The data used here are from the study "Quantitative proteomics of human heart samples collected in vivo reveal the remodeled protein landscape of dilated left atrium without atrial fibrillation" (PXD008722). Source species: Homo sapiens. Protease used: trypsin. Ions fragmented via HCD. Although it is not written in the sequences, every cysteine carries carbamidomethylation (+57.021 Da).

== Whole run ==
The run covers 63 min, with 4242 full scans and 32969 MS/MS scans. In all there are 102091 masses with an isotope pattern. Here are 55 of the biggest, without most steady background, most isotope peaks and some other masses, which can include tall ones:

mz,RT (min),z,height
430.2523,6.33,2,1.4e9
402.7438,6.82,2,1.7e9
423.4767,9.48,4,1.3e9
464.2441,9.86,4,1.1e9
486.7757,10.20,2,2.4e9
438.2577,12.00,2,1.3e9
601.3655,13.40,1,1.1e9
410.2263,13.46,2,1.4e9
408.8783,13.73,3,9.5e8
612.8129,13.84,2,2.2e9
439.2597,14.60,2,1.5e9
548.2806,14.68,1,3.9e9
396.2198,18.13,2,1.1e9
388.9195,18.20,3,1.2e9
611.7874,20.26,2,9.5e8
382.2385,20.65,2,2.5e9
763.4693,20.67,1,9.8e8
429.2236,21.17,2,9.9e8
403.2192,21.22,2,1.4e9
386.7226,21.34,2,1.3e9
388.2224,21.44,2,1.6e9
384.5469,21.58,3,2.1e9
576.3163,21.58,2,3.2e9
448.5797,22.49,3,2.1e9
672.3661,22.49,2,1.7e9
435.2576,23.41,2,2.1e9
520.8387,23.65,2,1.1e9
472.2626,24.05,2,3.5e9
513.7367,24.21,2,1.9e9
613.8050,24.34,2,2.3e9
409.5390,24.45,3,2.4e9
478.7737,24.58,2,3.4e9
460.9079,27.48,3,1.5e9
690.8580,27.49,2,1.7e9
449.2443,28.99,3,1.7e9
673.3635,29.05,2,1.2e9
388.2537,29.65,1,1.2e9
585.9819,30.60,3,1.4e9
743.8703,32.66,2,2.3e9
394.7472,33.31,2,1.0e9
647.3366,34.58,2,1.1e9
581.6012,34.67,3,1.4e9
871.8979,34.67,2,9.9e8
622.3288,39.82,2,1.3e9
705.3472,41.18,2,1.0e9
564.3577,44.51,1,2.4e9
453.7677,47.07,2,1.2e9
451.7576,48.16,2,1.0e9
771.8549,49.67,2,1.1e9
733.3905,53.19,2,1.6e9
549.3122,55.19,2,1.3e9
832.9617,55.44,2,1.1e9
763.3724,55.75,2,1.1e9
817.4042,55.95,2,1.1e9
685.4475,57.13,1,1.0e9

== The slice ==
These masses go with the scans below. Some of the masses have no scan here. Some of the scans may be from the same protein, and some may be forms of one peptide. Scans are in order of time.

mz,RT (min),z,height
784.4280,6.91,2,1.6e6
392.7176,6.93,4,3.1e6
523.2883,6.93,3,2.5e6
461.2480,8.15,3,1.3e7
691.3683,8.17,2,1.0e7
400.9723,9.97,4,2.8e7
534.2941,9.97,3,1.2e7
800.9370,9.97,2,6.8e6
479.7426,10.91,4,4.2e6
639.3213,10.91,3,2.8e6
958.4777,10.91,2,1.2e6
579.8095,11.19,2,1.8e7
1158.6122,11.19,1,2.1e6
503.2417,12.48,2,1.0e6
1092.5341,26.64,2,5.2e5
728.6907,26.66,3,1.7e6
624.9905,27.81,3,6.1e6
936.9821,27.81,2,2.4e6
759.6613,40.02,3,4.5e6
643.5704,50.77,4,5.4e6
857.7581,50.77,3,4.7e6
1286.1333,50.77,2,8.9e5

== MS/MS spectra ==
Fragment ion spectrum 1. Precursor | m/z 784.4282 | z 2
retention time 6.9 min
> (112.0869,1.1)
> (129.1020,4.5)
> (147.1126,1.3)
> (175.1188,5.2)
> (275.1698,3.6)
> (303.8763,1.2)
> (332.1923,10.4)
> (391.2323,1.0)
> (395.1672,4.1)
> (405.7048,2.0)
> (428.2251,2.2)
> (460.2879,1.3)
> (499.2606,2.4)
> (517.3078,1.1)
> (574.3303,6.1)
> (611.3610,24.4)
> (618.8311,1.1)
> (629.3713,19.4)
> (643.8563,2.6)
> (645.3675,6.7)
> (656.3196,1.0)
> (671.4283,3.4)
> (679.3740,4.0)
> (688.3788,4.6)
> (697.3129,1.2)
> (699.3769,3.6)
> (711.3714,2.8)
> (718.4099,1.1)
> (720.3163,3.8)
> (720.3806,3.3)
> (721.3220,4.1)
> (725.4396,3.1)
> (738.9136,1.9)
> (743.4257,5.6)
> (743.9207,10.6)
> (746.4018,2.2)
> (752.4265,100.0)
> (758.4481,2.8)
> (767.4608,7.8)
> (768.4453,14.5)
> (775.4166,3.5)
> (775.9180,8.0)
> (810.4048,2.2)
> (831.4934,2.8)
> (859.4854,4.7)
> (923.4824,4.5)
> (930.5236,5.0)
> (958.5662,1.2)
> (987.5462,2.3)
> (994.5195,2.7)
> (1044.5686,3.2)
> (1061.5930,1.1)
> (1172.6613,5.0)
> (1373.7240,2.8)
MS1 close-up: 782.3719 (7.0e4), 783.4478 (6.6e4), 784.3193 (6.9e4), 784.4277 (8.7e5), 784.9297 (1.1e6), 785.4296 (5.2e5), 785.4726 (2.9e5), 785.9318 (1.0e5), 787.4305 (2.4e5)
Call: RM[Oxidation]GHAGAIIAGGKGGAK [0.99]
Interpreted peaks: 752.4265 parent-64^2, 332.1923 y4, 775.9180 parent-17^2, 645.3675 y8, 574.3303 y7, 1172.6613 b13-64, 930.5236 b10-64, 859.4854 b9-64, 129.1020 y1-18, 923.4824 b9, 275.1698 y3, 775.4166 parent-18^2, 1044.5686 b12-64, 711.3714 b16^2, 758.4481 y9, 994.5195 b10, 987.5462 b11-64, 746.4018 b8-64, 810.4048 b8, 405.7048 b8^2, 147.1126 y1, 460.2879 y5, 697.3129 b7, 618.8311 b13^2, 517.3078 y6, 112.0869 imm. R-17

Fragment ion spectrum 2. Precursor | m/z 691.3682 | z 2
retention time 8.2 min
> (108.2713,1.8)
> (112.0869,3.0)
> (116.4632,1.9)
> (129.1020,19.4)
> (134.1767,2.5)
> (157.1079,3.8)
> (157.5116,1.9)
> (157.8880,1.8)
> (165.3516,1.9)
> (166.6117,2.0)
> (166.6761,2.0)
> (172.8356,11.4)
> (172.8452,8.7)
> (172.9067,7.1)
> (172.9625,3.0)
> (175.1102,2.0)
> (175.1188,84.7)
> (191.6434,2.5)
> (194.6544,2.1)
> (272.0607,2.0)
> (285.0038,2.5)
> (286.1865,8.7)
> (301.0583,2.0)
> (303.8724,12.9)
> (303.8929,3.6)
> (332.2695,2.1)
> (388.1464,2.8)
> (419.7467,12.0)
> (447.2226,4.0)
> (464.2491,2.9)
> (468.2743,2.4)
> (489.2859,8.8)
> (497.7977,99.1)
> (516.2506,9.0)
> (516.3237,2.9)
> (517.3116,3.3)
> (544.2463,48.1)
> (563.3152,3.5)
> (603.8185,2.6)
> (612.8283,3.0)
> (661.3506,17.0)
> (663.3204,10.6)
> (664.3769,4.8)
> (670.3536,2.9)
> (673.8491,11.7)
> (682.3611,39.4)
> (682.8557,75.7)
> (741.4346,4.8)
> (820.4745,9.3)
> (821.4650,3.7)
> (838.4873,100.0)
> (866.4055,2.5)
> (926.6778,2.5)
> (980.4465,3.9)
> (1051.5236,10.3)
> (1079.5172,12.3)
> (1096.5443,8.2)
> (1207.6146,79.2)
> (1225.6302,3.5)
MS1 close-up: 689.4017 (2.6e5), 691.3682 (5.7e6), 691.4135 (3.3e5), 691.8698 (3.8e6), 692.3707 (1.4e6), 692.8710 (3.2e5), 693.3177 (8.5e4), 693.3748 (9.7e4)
Call: ASNDRPPGAGGVKR [0.99]
Interpreted peaks: 838.4873 y9, 497.7977 y10^2, 175.1188 y1, 1207.6146 b13, 682.8557 parent-17^2, 544.2463 b5, 682.3611 parent-18^2, 1079.5172 b12, 419.7467 y9^2, 1051.5236 a12, 516.2506 a5, 489.2859 y10-17^2, 286.1865 y2-17, 741.4346 y8, 980.4465 b11, 157.1079 y1-18, 821.4650 y9-17, 112.0869 imm. R-17, 516.3237 y5, 388.1464 b4, 603.8185 y12-17^2, 866.4055 b9

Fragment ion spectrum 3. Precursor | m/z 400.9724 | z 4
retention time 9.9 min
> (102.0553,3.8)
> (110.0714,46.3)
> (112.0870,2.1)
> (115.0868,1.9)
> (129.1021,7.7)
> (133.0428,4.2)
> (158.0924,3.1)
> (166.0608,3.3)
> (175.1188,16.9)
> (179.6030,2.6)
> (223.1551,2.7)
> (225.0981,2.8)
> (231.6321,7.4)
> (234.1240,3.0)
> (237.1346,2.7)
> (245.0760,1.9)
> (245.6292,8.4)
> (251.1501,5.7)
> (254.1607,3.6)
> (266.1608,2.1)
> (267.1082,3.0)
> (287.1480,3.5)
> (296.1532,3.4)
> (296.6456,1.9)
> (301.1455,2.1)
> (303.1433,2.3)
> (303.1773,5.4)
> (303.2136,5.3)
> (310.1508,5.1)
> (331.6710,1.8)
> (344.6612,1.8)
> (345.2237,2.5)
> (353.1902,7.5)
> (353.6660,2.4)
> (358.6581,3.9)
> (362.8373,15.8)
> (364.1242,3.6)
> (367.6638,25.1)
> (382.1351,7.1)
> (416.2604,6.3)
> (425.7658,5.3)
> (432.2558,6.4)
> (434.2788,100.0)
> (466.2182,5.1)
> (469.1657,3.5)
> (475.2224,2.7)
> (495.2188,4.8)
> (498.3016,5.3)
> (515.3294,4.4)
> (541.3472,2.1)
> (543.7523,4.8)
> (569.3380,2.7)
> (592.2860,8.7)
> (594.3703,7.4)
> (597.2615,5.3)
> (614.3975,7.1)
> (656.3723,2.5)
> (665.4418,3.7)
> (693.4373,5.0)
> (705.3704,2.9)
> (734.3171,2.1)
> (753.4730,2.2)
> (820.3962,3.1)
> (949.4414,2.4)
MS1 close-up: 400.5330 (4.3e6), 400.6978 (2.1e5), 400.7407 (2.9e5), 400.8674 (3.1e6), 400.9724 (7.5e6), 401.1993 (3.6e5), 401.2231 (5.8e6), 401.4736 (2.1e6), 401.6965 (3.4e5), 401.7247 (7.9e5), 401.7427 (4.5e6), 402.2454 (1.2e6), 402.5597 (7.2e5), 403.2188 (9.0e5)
Call: HKSHEDPRVVAAVR [0.99]
Interpreted peaks: 434.2788 y8^2, 110.0714 imm. H, 367.6638 b6^2, 175.1188 y1, 245.6292 b4^2, 353.1902 b3, 594.3703 internal PRVVAA, 614.3975 y6, 382.1351 internal HED, 416.2604 y4, 498.3016 y5-17, 425.7658 y8-17^2, 310.1508 b5^2, 515.3294 y5, 358.6581 b6-18^2, 102.0553 imm. E, 364.1242 internal HED-18, 254.1607 internal PR, 469.1657 internal SHED, 158.0924 y1-17, 267.1082 internal HE, 705.3704 b13-17^2, 225.0981 internal SH, 345.2237 y3, 753.4730 y7-17, 112.0870 imm. R-17, 301.1455 b5-18^2, 266.1608 b2, 734.3171 b6, 245.0760 internal ED
Looks chimeric with: LHEDLCEKR [z=3] - 251.1501 b2, 303.2136 y2, 432.2558 y3, 495.2188 b4, 592.2860 y4, 820.3962 y6, 949.4414 y7

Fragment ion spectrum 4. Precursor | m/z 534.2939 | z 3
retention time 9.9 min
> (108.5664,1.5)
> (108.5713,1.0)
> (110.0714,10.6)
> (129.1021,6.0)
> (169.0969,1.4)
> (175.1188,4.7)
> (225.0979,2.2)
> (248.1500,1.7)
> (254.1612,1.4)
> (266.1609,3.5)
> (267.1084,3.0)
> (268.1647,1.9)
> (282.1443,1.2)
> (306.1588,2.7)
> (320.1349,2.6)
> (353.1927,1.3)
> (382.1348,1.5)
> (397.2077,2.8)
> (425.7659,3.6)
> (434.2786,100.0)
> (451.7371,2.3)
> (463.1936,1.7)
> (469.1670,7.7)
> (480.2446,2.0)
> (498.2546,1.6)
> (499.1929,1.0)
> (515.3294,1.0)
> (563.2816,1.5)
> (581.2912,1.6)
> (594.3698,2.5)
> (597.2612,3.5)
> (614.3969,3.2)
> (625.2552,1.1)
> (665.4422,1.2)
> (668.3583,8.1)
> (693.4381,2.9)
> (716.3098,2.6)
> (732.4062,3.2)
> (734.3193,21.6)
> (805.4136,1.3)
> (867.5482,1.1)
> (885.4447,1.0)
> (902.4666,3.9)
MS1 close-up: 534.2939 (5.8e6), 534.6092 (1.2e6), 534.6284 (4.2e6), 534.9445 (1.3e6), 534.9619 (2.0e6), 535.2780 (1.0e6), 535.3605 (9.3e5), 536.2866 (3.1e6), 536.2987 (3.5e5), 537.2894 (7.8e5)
The same neutral mass as scan 3, in a different charge state and at about the same time. Recurring here: scan 3's b2, b3, b6, y1, y5, y6 and y8^2.
Call: HKSHEDPRVVAAVR [0.99]
Interpreted peaks: 434.2786 y8^2, 734.3193 b6, 110.0714 imm. H, 668.3583 y12^2, 469.1670 internal SHED, 175.1188 y1, 425.7659 y8-17^2, 266.1609 b2, 614.3969 y6, 732.4062 y13^2, 267.1084 internal HE, 716.3098 b6-18, 594.3698 internal PRVVAA, 225.0979 internal SH, 248.1500 b2-18, 382.1348 internal HED, 254.1612 internal PR, 353.1927 b3, 867.5482 y8, 515.3294 y5

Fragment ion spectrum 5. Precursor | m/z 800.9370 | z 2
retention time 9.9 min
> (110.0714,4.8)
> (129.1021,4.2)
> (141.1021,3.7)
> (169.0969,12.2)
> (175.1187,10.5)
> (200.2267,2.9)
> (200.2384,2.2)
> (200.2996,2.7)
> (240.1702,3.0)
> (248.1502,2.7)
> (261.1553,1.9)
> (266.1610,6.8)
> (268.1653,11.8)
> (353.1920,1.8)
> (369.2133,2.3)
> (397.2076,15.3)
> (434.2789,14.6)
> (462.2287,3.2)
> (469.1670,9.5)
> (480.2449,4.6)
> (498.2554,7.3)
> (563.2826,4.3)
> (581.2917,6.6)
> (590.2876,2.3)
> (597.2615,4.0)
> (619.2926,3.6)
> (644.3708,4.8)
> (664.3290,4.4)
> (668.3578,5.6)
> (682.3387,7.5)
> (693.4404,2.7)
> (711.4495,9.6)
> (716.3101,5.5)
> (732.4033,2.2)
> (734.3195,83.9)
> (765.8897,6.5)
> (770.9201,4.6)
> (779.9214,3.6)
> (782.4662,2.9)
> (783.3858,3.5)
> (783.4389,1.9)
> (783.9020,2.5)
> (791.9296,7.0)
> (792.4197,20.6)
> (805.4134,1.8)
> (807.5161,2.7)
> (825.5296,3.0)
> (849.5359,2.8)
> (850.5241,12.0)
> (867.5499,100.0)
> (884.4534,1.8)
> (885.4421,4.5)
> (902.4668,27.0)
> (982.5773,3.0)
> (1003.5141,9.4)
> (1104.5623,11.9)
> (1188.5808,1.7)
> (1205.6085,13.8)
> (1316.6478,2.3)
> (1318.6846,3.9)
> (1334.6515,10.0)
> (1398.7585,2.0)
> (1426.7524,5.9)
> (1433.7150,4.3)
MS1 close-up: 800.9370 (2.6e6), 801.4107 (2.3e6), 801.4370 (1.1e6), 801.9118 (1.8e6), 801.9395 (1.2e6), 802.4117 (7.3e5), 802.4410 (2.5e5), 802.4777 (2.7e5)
Same neutral mass as scan 4, in a different charge state and at about the same time. Shared peaks include scan 4's b2, b3, b6, y1, y8, y8^2, y12^2 and y13^2.
Call: HKSHEDPRVVAAVR [0.90]
Interpreted peaks: 867.5499 y8, 734.3195 b6, 792.4197 parent-17^2, 434.2789 y8^2, 850.5241 y8-17, 175.1187 y1, 469.1670 internal SHED, 791.9296 parent-18^2, 266.1610 b2, 1426.7524 b13, 668.3578 y12^2, 716.3101 b6-18, 110.0714 imm. H, 1318.6846 y12-17, 619.2926 b5, 982.5773 y9, 248.1502 b2-18, 732.4033 y13^2, 1398.7585 a13, 353.1920 b3

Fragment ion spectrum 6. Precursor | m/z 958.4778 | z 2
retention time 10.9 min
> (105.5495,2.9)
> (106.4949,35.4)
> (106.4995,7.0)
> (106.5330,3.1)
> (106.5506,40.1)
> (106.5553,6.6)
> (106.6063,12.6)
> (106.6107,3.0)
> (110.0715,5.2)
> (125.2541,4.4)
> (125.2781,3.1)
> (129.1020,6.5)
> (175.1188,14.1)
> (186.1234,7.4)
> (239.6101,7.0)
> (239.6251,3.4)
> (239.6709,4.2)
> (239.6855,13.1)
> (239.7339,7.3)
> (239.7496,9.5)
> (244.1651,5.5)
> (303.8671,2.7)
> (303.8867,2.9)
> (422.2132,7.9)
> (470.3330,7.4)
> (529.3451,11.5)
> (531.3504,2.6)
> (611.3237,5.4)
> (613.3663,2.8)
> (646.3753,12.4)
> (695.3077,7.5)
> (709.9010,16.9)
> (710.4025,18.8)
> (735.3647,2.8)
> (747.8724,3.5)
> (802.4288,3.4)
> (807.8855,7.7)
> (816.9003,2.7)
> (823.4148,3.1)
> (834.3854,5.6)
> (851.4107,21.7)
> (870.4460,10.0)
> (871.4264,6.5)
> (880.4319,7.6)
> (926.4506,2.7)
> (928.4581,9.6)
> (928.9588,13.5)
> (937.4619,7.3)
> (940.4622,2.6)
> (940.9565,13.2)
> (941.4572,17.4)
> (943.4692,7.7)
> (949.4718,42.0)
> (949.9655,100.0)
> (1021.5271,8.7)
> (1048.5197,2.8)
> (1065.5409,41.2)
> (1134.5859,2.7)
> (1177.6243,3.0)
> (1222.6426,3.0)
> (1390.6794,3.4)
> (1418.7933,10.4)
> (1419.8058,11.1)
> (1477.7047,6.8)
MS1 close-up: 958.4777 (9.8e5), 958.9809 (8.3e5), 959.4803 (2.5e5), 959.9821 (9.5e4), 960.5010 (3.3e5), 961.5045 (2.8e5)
Call: GAGVHSGERPPHSLSSNAR [0.90]
Interpreted peaks: 949.9655 parent-17^2, 949.4718 parent-18^2, 1065.5409 y10, 851.4107 b9, 175.1188 y1, 422.2132 b5, 807.8855 y15-17^2, 695.3077 b8, 1477.7047 y14-17, 834.3854 b9-17, 611.3237 y11^2, 110.0715 imm. H, 747.8724 y14^2, 1390.6794 y13-17, 823.4148 a9, 1048.5197 y10-17, 735.3647 b15^2

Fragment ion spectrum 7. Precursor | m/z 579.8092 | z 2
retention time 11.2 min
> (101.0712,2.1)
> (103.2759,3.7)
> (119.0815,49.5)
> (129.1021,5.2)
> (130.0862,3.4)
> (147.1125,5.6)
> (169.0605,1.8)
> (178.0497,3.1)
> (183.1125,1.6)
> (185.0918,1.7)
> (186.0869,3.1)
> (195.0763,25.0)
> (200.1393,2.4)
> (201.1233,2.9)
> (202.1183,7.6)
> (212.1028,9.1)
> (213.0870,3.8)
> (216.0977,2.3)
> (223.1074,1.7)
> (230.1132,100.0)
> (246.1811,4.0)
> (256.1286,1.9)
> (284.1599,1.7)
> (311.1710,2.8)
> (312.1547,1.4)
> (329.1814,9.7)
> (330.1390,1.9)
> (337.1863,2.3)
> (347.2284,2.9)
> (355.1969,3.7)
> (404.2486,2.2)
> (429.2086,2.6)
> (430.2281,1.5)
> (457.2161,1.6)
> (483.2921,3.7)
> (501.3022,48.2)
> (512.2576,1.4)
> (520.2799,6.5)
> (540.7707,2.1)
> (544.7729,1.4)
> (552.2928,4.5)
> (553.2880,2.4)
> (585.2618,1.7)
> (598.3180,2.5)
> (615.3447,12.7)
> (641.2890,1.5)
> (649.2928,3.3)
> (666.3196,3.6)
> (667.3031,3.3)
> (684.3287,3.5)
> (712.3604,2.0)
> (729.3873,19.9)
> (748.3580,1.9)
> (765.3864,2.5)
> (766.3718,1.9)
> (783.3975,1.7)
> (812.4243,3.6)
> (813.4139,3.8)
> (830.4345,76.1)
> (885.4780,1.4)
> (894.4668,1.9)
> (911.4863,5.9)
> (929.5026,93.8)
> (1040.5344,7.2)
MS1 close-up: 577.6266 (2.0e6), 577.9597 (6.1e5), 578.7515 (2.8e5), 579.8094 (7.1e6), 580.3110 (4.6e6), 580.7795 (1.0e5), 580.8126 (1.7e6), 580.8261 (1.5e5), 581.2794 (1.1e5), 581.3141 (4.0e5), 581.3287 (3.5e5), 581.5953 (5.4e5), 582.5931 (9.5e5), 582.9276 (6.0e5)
Call: TQVTNNPGTVK [0.99]
Interpreted peaks: 230.1132 b2, 929.5026 y9, 830.4345 y8, 501.3022 y5, 729.3873 y7, 615.3447 y6, 329.1814 b3, 212.1028 b2-18, 202.1183 a2, 1040.5344 y10-17, 520.2799 y10-18^2, 911.4863 y9-18, 147.1125 y1, 129.1021 y1-18, 246.1811 y2, 813.4139 y8-17, 213.0870 b2-17, 355.1969 internal PGTV, 483.2921 y5-18, 812.4243 y8-18, 130.0862 y1-17, 347.2284 y3, 201.1233 internal VT, 311.1710 b3-18, 429.2086 internal VTNN, 598.3180 y6-17, 216.0977 internal TN, 404.2486 y4, 101.0712 imm. Q, 712.3604 y7-17, 256.1286 internal PGT, 330.1390 internal TNN, 183.1125 internal VT-18, 430.2281 b4, 641.2890 b6-17, 312.1547 b3-17

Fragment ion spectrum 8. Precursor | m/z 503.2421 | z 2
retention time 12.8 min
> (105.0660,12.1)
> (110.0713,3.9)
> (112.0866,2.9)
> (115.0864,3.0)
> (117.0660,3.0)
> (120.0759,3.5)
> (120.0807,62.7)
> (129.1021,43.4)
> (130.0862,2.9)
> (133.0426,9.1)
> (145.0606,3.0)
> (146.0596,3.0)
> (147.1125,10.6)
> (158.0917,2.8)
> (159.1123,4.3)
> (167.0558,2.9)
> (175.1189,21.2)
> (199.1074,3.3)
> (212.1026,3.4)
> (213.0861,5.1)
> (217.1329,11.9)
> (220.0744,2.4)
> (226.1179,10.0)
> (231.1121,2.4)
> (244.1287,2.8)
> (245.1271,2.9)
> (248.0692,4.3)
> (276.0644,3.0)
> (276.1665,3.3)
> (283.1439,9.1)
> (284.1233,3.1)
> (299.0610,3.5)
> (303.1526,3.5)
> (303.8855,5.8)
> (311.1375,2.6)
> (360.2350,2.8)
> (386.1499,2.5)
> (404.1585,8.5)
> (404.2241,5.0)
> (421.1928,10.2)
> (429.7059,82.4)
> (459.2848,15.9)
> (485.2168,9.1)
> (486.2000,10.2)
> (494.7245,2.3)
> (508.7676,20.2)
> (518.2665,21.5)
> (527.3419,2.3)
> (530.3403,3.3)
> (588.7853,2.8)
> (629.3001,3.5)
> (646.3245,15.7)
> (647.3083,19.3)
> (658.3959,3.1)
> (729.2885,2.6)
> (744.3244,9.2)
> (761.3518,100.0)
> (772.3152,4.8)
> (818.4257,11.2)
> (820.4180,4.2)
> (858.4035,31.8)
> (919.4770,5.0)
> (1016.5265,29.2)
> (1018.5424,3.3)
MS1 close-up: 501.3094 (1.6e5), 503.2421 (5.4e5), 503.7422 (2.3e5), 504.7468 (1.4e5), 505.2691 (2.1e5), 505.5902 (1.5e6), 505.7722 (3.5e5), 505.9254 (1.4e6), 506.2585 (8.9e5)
Call: FPN[Deamidated]QNQTR [0.70]; FPNQ[Deamidated]NQTR [0.25]
Interpreted peaks for the leading candidate: 761.3518 y6, 429.7059 y7^2, 120.0807 imm. F, 858.4035 y7, 518.2665 y4, 175.1189 y1, 646.3245 y5, 217.1329 a2, 421.1928 y7-17^2, 744.3244 y6-17, 213.0861 internal PN[Deamidated], 404.2241 y3, 629.3001 y5-17, 276.1665 y2, 112.0866 imm. R-17, 245.1271 b2, 158.0917 y1-17, 494.7245 parent-17^2

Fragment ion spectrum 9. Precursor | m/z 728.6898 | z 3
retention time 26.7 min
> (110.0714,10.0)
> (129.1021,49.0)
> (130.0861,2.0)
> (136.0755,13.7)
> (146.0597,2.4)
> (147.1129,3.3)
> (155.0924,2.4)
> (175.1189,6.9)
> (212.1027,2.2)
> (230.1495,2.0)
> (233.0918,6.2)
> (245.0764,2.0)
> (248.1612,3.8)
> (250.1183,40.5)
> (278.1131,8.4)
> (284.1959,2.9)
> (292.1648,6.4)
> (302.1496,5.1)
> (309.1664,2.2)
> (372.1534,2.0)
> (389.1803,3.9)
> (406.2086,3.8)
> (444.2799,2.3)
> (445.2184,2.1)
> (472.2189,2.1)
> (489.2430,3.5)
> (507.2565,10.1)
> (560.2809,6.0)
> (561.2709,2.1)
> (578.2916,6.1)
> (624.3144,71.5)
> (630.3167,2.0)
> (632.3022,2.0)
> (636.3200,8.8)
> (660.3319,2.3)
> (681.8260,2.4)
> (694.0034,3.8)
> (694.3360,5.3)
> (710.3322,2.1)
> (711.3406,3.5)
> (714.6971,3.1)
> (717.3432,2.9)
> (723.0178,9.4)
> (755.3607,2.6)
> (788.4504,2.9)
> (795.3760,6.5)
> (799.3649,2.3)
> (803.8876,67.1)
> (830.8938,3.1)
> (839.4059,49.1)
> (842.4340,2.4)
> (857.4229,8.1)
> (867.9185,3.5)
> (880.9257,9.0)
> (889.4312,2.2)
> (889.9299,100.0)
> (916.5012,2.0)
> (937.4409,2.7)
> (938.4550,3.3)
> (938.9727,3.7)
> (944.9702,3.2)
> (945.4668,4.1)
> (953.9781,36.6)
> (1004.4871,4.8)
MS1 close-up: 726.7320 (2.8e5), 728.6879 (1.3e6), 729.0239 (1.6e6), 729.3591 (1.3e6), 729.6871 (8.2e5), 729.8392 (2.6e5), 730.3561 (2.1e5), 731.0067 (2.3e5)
Call: NYKTAPFDSRFPNQNQTR [0.99]
Interpreted peaks: 889.9299 y15^2, 624.3144 y10^2, 803.8876 y13^2, 839.4059 y14^2, 250.1183 a2, 953.9781 y16^2, 136.0755 imm. Y, 507.2565 b4, 723.0178 parent-17^3, 880.9257 y15-18^2, 636.3200 y16^3, 278.1131 b2, 857.4229 y7, 175.1189 y1, 795.3760 y13-17^2, 292.1648 internal YK, 578.2916 b5, 560.2809 b5-18, 1004.4871 y8, 945.4668 y16-17^2, 389.1803 b3-17, 406.2086 b3, 489.2430 b4-18, 944.9702 y16-18^2, 830.8938 y14-17^2, 937.4409 b8, 755.3607 y12^2, 681.8260 y11^2, 212.1027 internal PN, 561.2709 b5-17, 230.1495 internal KT

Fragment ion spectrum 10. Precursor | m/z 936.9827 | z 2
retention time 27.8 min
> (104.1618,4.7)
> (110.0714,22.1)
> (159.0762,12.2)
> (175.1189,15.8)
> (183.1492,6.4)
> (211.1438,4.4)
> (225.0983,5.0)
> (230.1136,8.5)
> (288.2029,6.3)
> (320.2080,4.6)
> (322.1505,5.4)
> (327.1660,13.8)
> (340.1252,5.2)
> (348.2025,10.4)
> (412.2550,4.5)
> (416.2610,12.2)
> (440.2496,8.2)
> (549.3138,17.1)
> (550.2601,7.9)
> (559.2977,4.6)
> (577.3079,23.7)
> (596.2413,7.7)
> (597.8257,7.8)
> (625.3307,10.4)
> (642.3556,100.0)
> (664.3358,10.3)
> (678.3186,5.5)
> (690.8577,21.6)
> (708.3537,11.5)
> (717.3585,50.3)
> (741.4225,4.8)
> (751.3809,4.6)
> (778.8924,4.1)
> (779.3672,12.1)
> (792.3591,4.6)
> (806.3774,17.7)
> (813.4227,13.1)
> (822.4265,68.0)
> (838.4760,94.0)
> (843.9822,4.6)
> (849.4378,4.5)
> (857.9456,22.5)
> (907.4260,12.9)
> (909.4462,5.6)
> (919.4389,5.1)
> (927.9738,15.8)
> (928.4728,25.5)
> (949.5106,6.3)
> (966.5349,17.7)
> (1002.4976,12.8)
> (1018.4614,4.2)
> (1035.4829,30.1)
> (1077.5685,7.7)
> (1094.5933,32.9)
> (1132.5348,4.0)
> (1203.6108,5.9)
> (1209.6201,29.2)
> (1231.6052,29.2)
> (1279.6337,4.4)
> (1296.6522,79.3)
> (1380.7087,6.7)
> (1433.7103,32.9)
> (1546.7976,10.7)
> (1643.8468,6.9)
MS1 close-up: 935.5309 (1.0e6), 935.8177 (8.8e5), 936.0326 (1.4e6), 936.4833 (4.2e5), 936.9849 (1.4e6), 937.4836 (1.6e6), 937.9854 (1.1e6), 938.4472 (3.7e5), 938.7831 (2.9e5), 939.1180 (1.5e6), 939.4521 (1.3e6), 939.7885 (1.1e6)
Call: SAAPLHSDQQPVPEQLR [0.99]
Interpreted peaks: 642.3556 y5, 838.4760 y7, 1296.6522 y11, 822.4265 y14^2, 717.3585 y12^2, 1433.7103 y12, 1094.5933 y9, 1035.4829 b10, 1209.6201 y10, 1231.6052 b12, 928.4728 parent-17^2, 577.3079 b6, 857.9456 y15^2, 110.0714 imm. H, 966.5349 y8, 549.3138 a6, 927.9738 parent-18^2, 175.1189 y1, 327.1660 b4, 813.4227 y14-18^2, 907.4260 b9, 159.0762 b2, 416.2610 y3, 779.3672 b8, 708.3537 y12-18^2, 1546.7976 y13, 348.2025 internal PLH, 625.3307 y5-17, 664.3358 b7, 230.1136 b3, 440.2496 b5, 550.2601 internal PLHSD, 1077.5685 y9-17, 1643.8468 y14, 183.1492 internal PL-28, 949.5106 y8-17, 288.2029 y2, 1203.6108 a12, 678.3186 internal PLHSDQ, 340.1252 internal HSD, 225.0983 internal HS, 741.4225 y6, 559.2977 b6-18, 849.4378 y15-17^2, 412.2550 a5, 1279.6337 y11-17, 211.1438 internal PL, 1018.4614 b10-17, 1132.5348 b11

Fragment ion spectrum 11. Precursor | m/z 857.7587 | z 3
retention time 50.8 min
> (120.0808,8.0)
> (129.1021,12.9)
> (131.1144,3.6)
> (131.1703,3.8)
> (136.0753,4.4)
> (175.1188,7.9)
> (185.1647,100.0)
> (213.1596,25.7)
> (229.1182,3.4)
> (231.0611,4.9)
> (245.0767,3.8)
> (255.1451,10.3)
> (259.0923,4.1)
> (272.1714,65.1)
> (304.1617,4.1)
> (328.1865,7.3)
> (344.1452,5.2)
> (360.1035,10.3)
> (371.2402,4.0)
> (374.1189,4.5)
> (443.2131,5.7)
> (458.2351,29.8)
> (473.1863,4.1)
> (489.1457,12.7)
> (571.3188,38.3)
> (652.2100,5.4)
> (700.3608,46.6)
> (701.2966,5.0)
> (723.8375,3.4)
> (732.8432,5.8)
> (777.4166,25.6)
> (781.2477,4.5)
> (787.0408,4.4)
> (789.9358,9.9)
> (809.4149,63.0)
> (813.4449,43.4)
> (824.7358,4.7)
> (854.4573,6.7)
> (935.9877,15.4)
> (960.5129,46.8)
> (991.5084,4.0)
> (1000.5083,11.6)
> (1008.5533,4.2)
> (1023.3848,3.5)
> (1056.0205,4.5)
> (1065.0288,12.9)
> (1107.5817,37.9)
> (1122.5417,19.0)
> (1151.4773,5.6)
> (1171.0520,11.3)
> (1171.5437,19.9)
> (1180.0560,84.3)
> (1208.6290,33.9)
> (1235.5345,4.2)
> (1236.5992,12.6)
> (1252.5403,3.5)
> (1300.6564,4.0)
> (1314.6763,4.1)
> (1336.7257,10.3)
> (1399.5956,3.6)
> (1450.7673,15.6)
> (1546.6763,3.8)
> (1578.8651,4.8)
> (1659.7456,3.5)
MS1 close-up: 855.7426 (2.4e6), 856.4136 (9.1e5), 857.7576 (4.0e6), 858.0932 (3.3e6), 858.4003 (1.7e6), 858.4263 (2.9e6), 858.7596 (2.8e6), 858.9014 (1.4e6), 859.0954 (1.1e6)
Call: VIDDEEYEKNKTFFLEIGEPR [0.99]
Interpreted peaks: 185.1647 a2, 1180.0560 y19^2, 272.1714 y2, 960.5129 y8, 700.3608 y6, 813.4449 y7, 571.3188 y5, 1107.5817 y9, 1208.6290 y10, 458.2351 y4, 213.1596 b2, 1171.5437 y19-17^2, 1122.5417 y18^2, 1450.7673 y12, 935.9877 y15^2, 1065.0288 y17^2, 489.1457 internal DDEE, 1236.5992 y20^2, 1000.5083 y16^2, 1171.0520 y19-18^2, 255.1451 y2-17, 360.1035 internal DDE, 1336.7257 y11, 789.9358 y13^2, 120.0808 imm. F, 175.1188 y1, 328.1865 b3, 854.4573 y14^2, 732.8432 b12^2, 443.2131 b4, 344.1452 internal IDD, 701.2966 b6, 231.0611 internal DD, 1578.8651 y13, 824.7358 y20^3, 374.1189 internal DEE, 1056.0205 y17-18^2, 136.0753 imm. Y, 787.0408 y19^3, 1235.5345 b10, 473.1863 internal IDDE, 259.0923 internal EE, 371.2402 internal KNK, 991.5084 y16-18^2, 245.0767 internal DE, 723.8375 b12-18^2, 229.1182 internal ID

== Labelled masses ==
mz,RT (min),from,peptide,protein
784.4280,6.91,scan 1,RM[Oxidation]GHAGAIIAGGKGGAK,SUCLG1
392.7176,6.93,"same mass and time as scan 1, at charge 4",RM[Oxidation]GHAGAIIAGGKGGAK,SUCLG1
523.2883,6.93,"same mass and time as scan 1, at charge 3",RM[Oxidation]GHAGAIIAGGKGGAK,SUCLG1
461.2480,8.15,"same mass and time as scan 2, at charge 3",ASNDRPPGAGGVKR,ADSS1
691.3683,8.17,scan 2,ASNDRPPGAGGVKR,ADSS1
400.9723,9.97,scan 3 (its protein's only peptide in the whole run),HKSHEDPRVVAAVR,NIPSNAP3B (or a close relative) (rests on one peptide)
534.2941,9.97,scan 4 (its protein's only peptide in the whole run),HKSHEDPRVVAAVR,NIPSNAP3B (or a close relative) (rests on one peptide)
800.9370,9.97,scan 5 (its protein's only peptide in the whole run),HKSHEDPRVVAAVR,NIPSNAP3B (or a close relative) (rests on one peptide)
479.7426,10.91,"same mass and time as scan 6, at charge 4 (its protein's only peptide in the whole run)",GAGVHSGERPPHSLSSNAR,NAA30 (rests on one peptide)
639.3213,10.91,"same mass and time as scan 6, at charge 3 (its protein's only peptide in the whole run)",GAGVHSGERPPHSLSSNAR,NAA30 (rests on one peptide)
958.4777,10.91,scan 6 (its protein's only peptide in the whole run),GAGVHSGERPPHSLSSNAR,NAA30 (rests on one peptide)
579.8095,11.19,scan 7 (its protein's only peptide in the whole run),TQVTNNPGTVK,PDLIM5 (rests on one peptide)
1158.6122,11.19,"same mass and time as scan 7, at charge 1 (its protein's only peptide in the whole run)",TQVTNNPGTVK,PDLIM5 (rests on one peptide)
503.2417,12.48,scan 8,FPN[Deamidated]QNQTR (site uncertain),COX6B1
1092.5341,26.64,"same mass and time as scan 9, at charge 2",NYKTAPFDSRFPNQNQTR,COX6B1
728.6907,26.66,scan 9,NYKTAPFDSRFPNQNQTR,COX6B1
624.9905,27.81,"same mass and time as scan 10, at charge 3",SAAPLHSDQQPVPEQLR,DGKZ
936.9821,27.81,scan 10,SAAPLHSDQQPVPEQLR,DGKZ
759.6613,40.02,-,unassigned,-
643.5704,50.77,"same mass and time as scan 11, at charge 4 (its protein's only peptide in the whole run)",VIDDEEYEKNKTFFLEIGEPR,SLC8A1 (rests on one peptide)
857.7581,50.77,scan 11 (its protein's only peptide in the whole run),VIDDEEYEKNKTFFLEIGEPR,SLC8A1 (rests on one peptide)
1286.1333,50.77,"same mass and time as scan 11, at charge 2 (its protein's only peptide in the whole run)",VIDDEEYEKNKTFFLEIGEPR,SLC8A1 (rests on one peptide)

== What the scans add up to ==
- Scans 8 and 9: 2 peptides of Cytochrome c oxidase subunit 6B1 (COX6B1, P14854). These scans cover residues 11-28 of its 86 residues.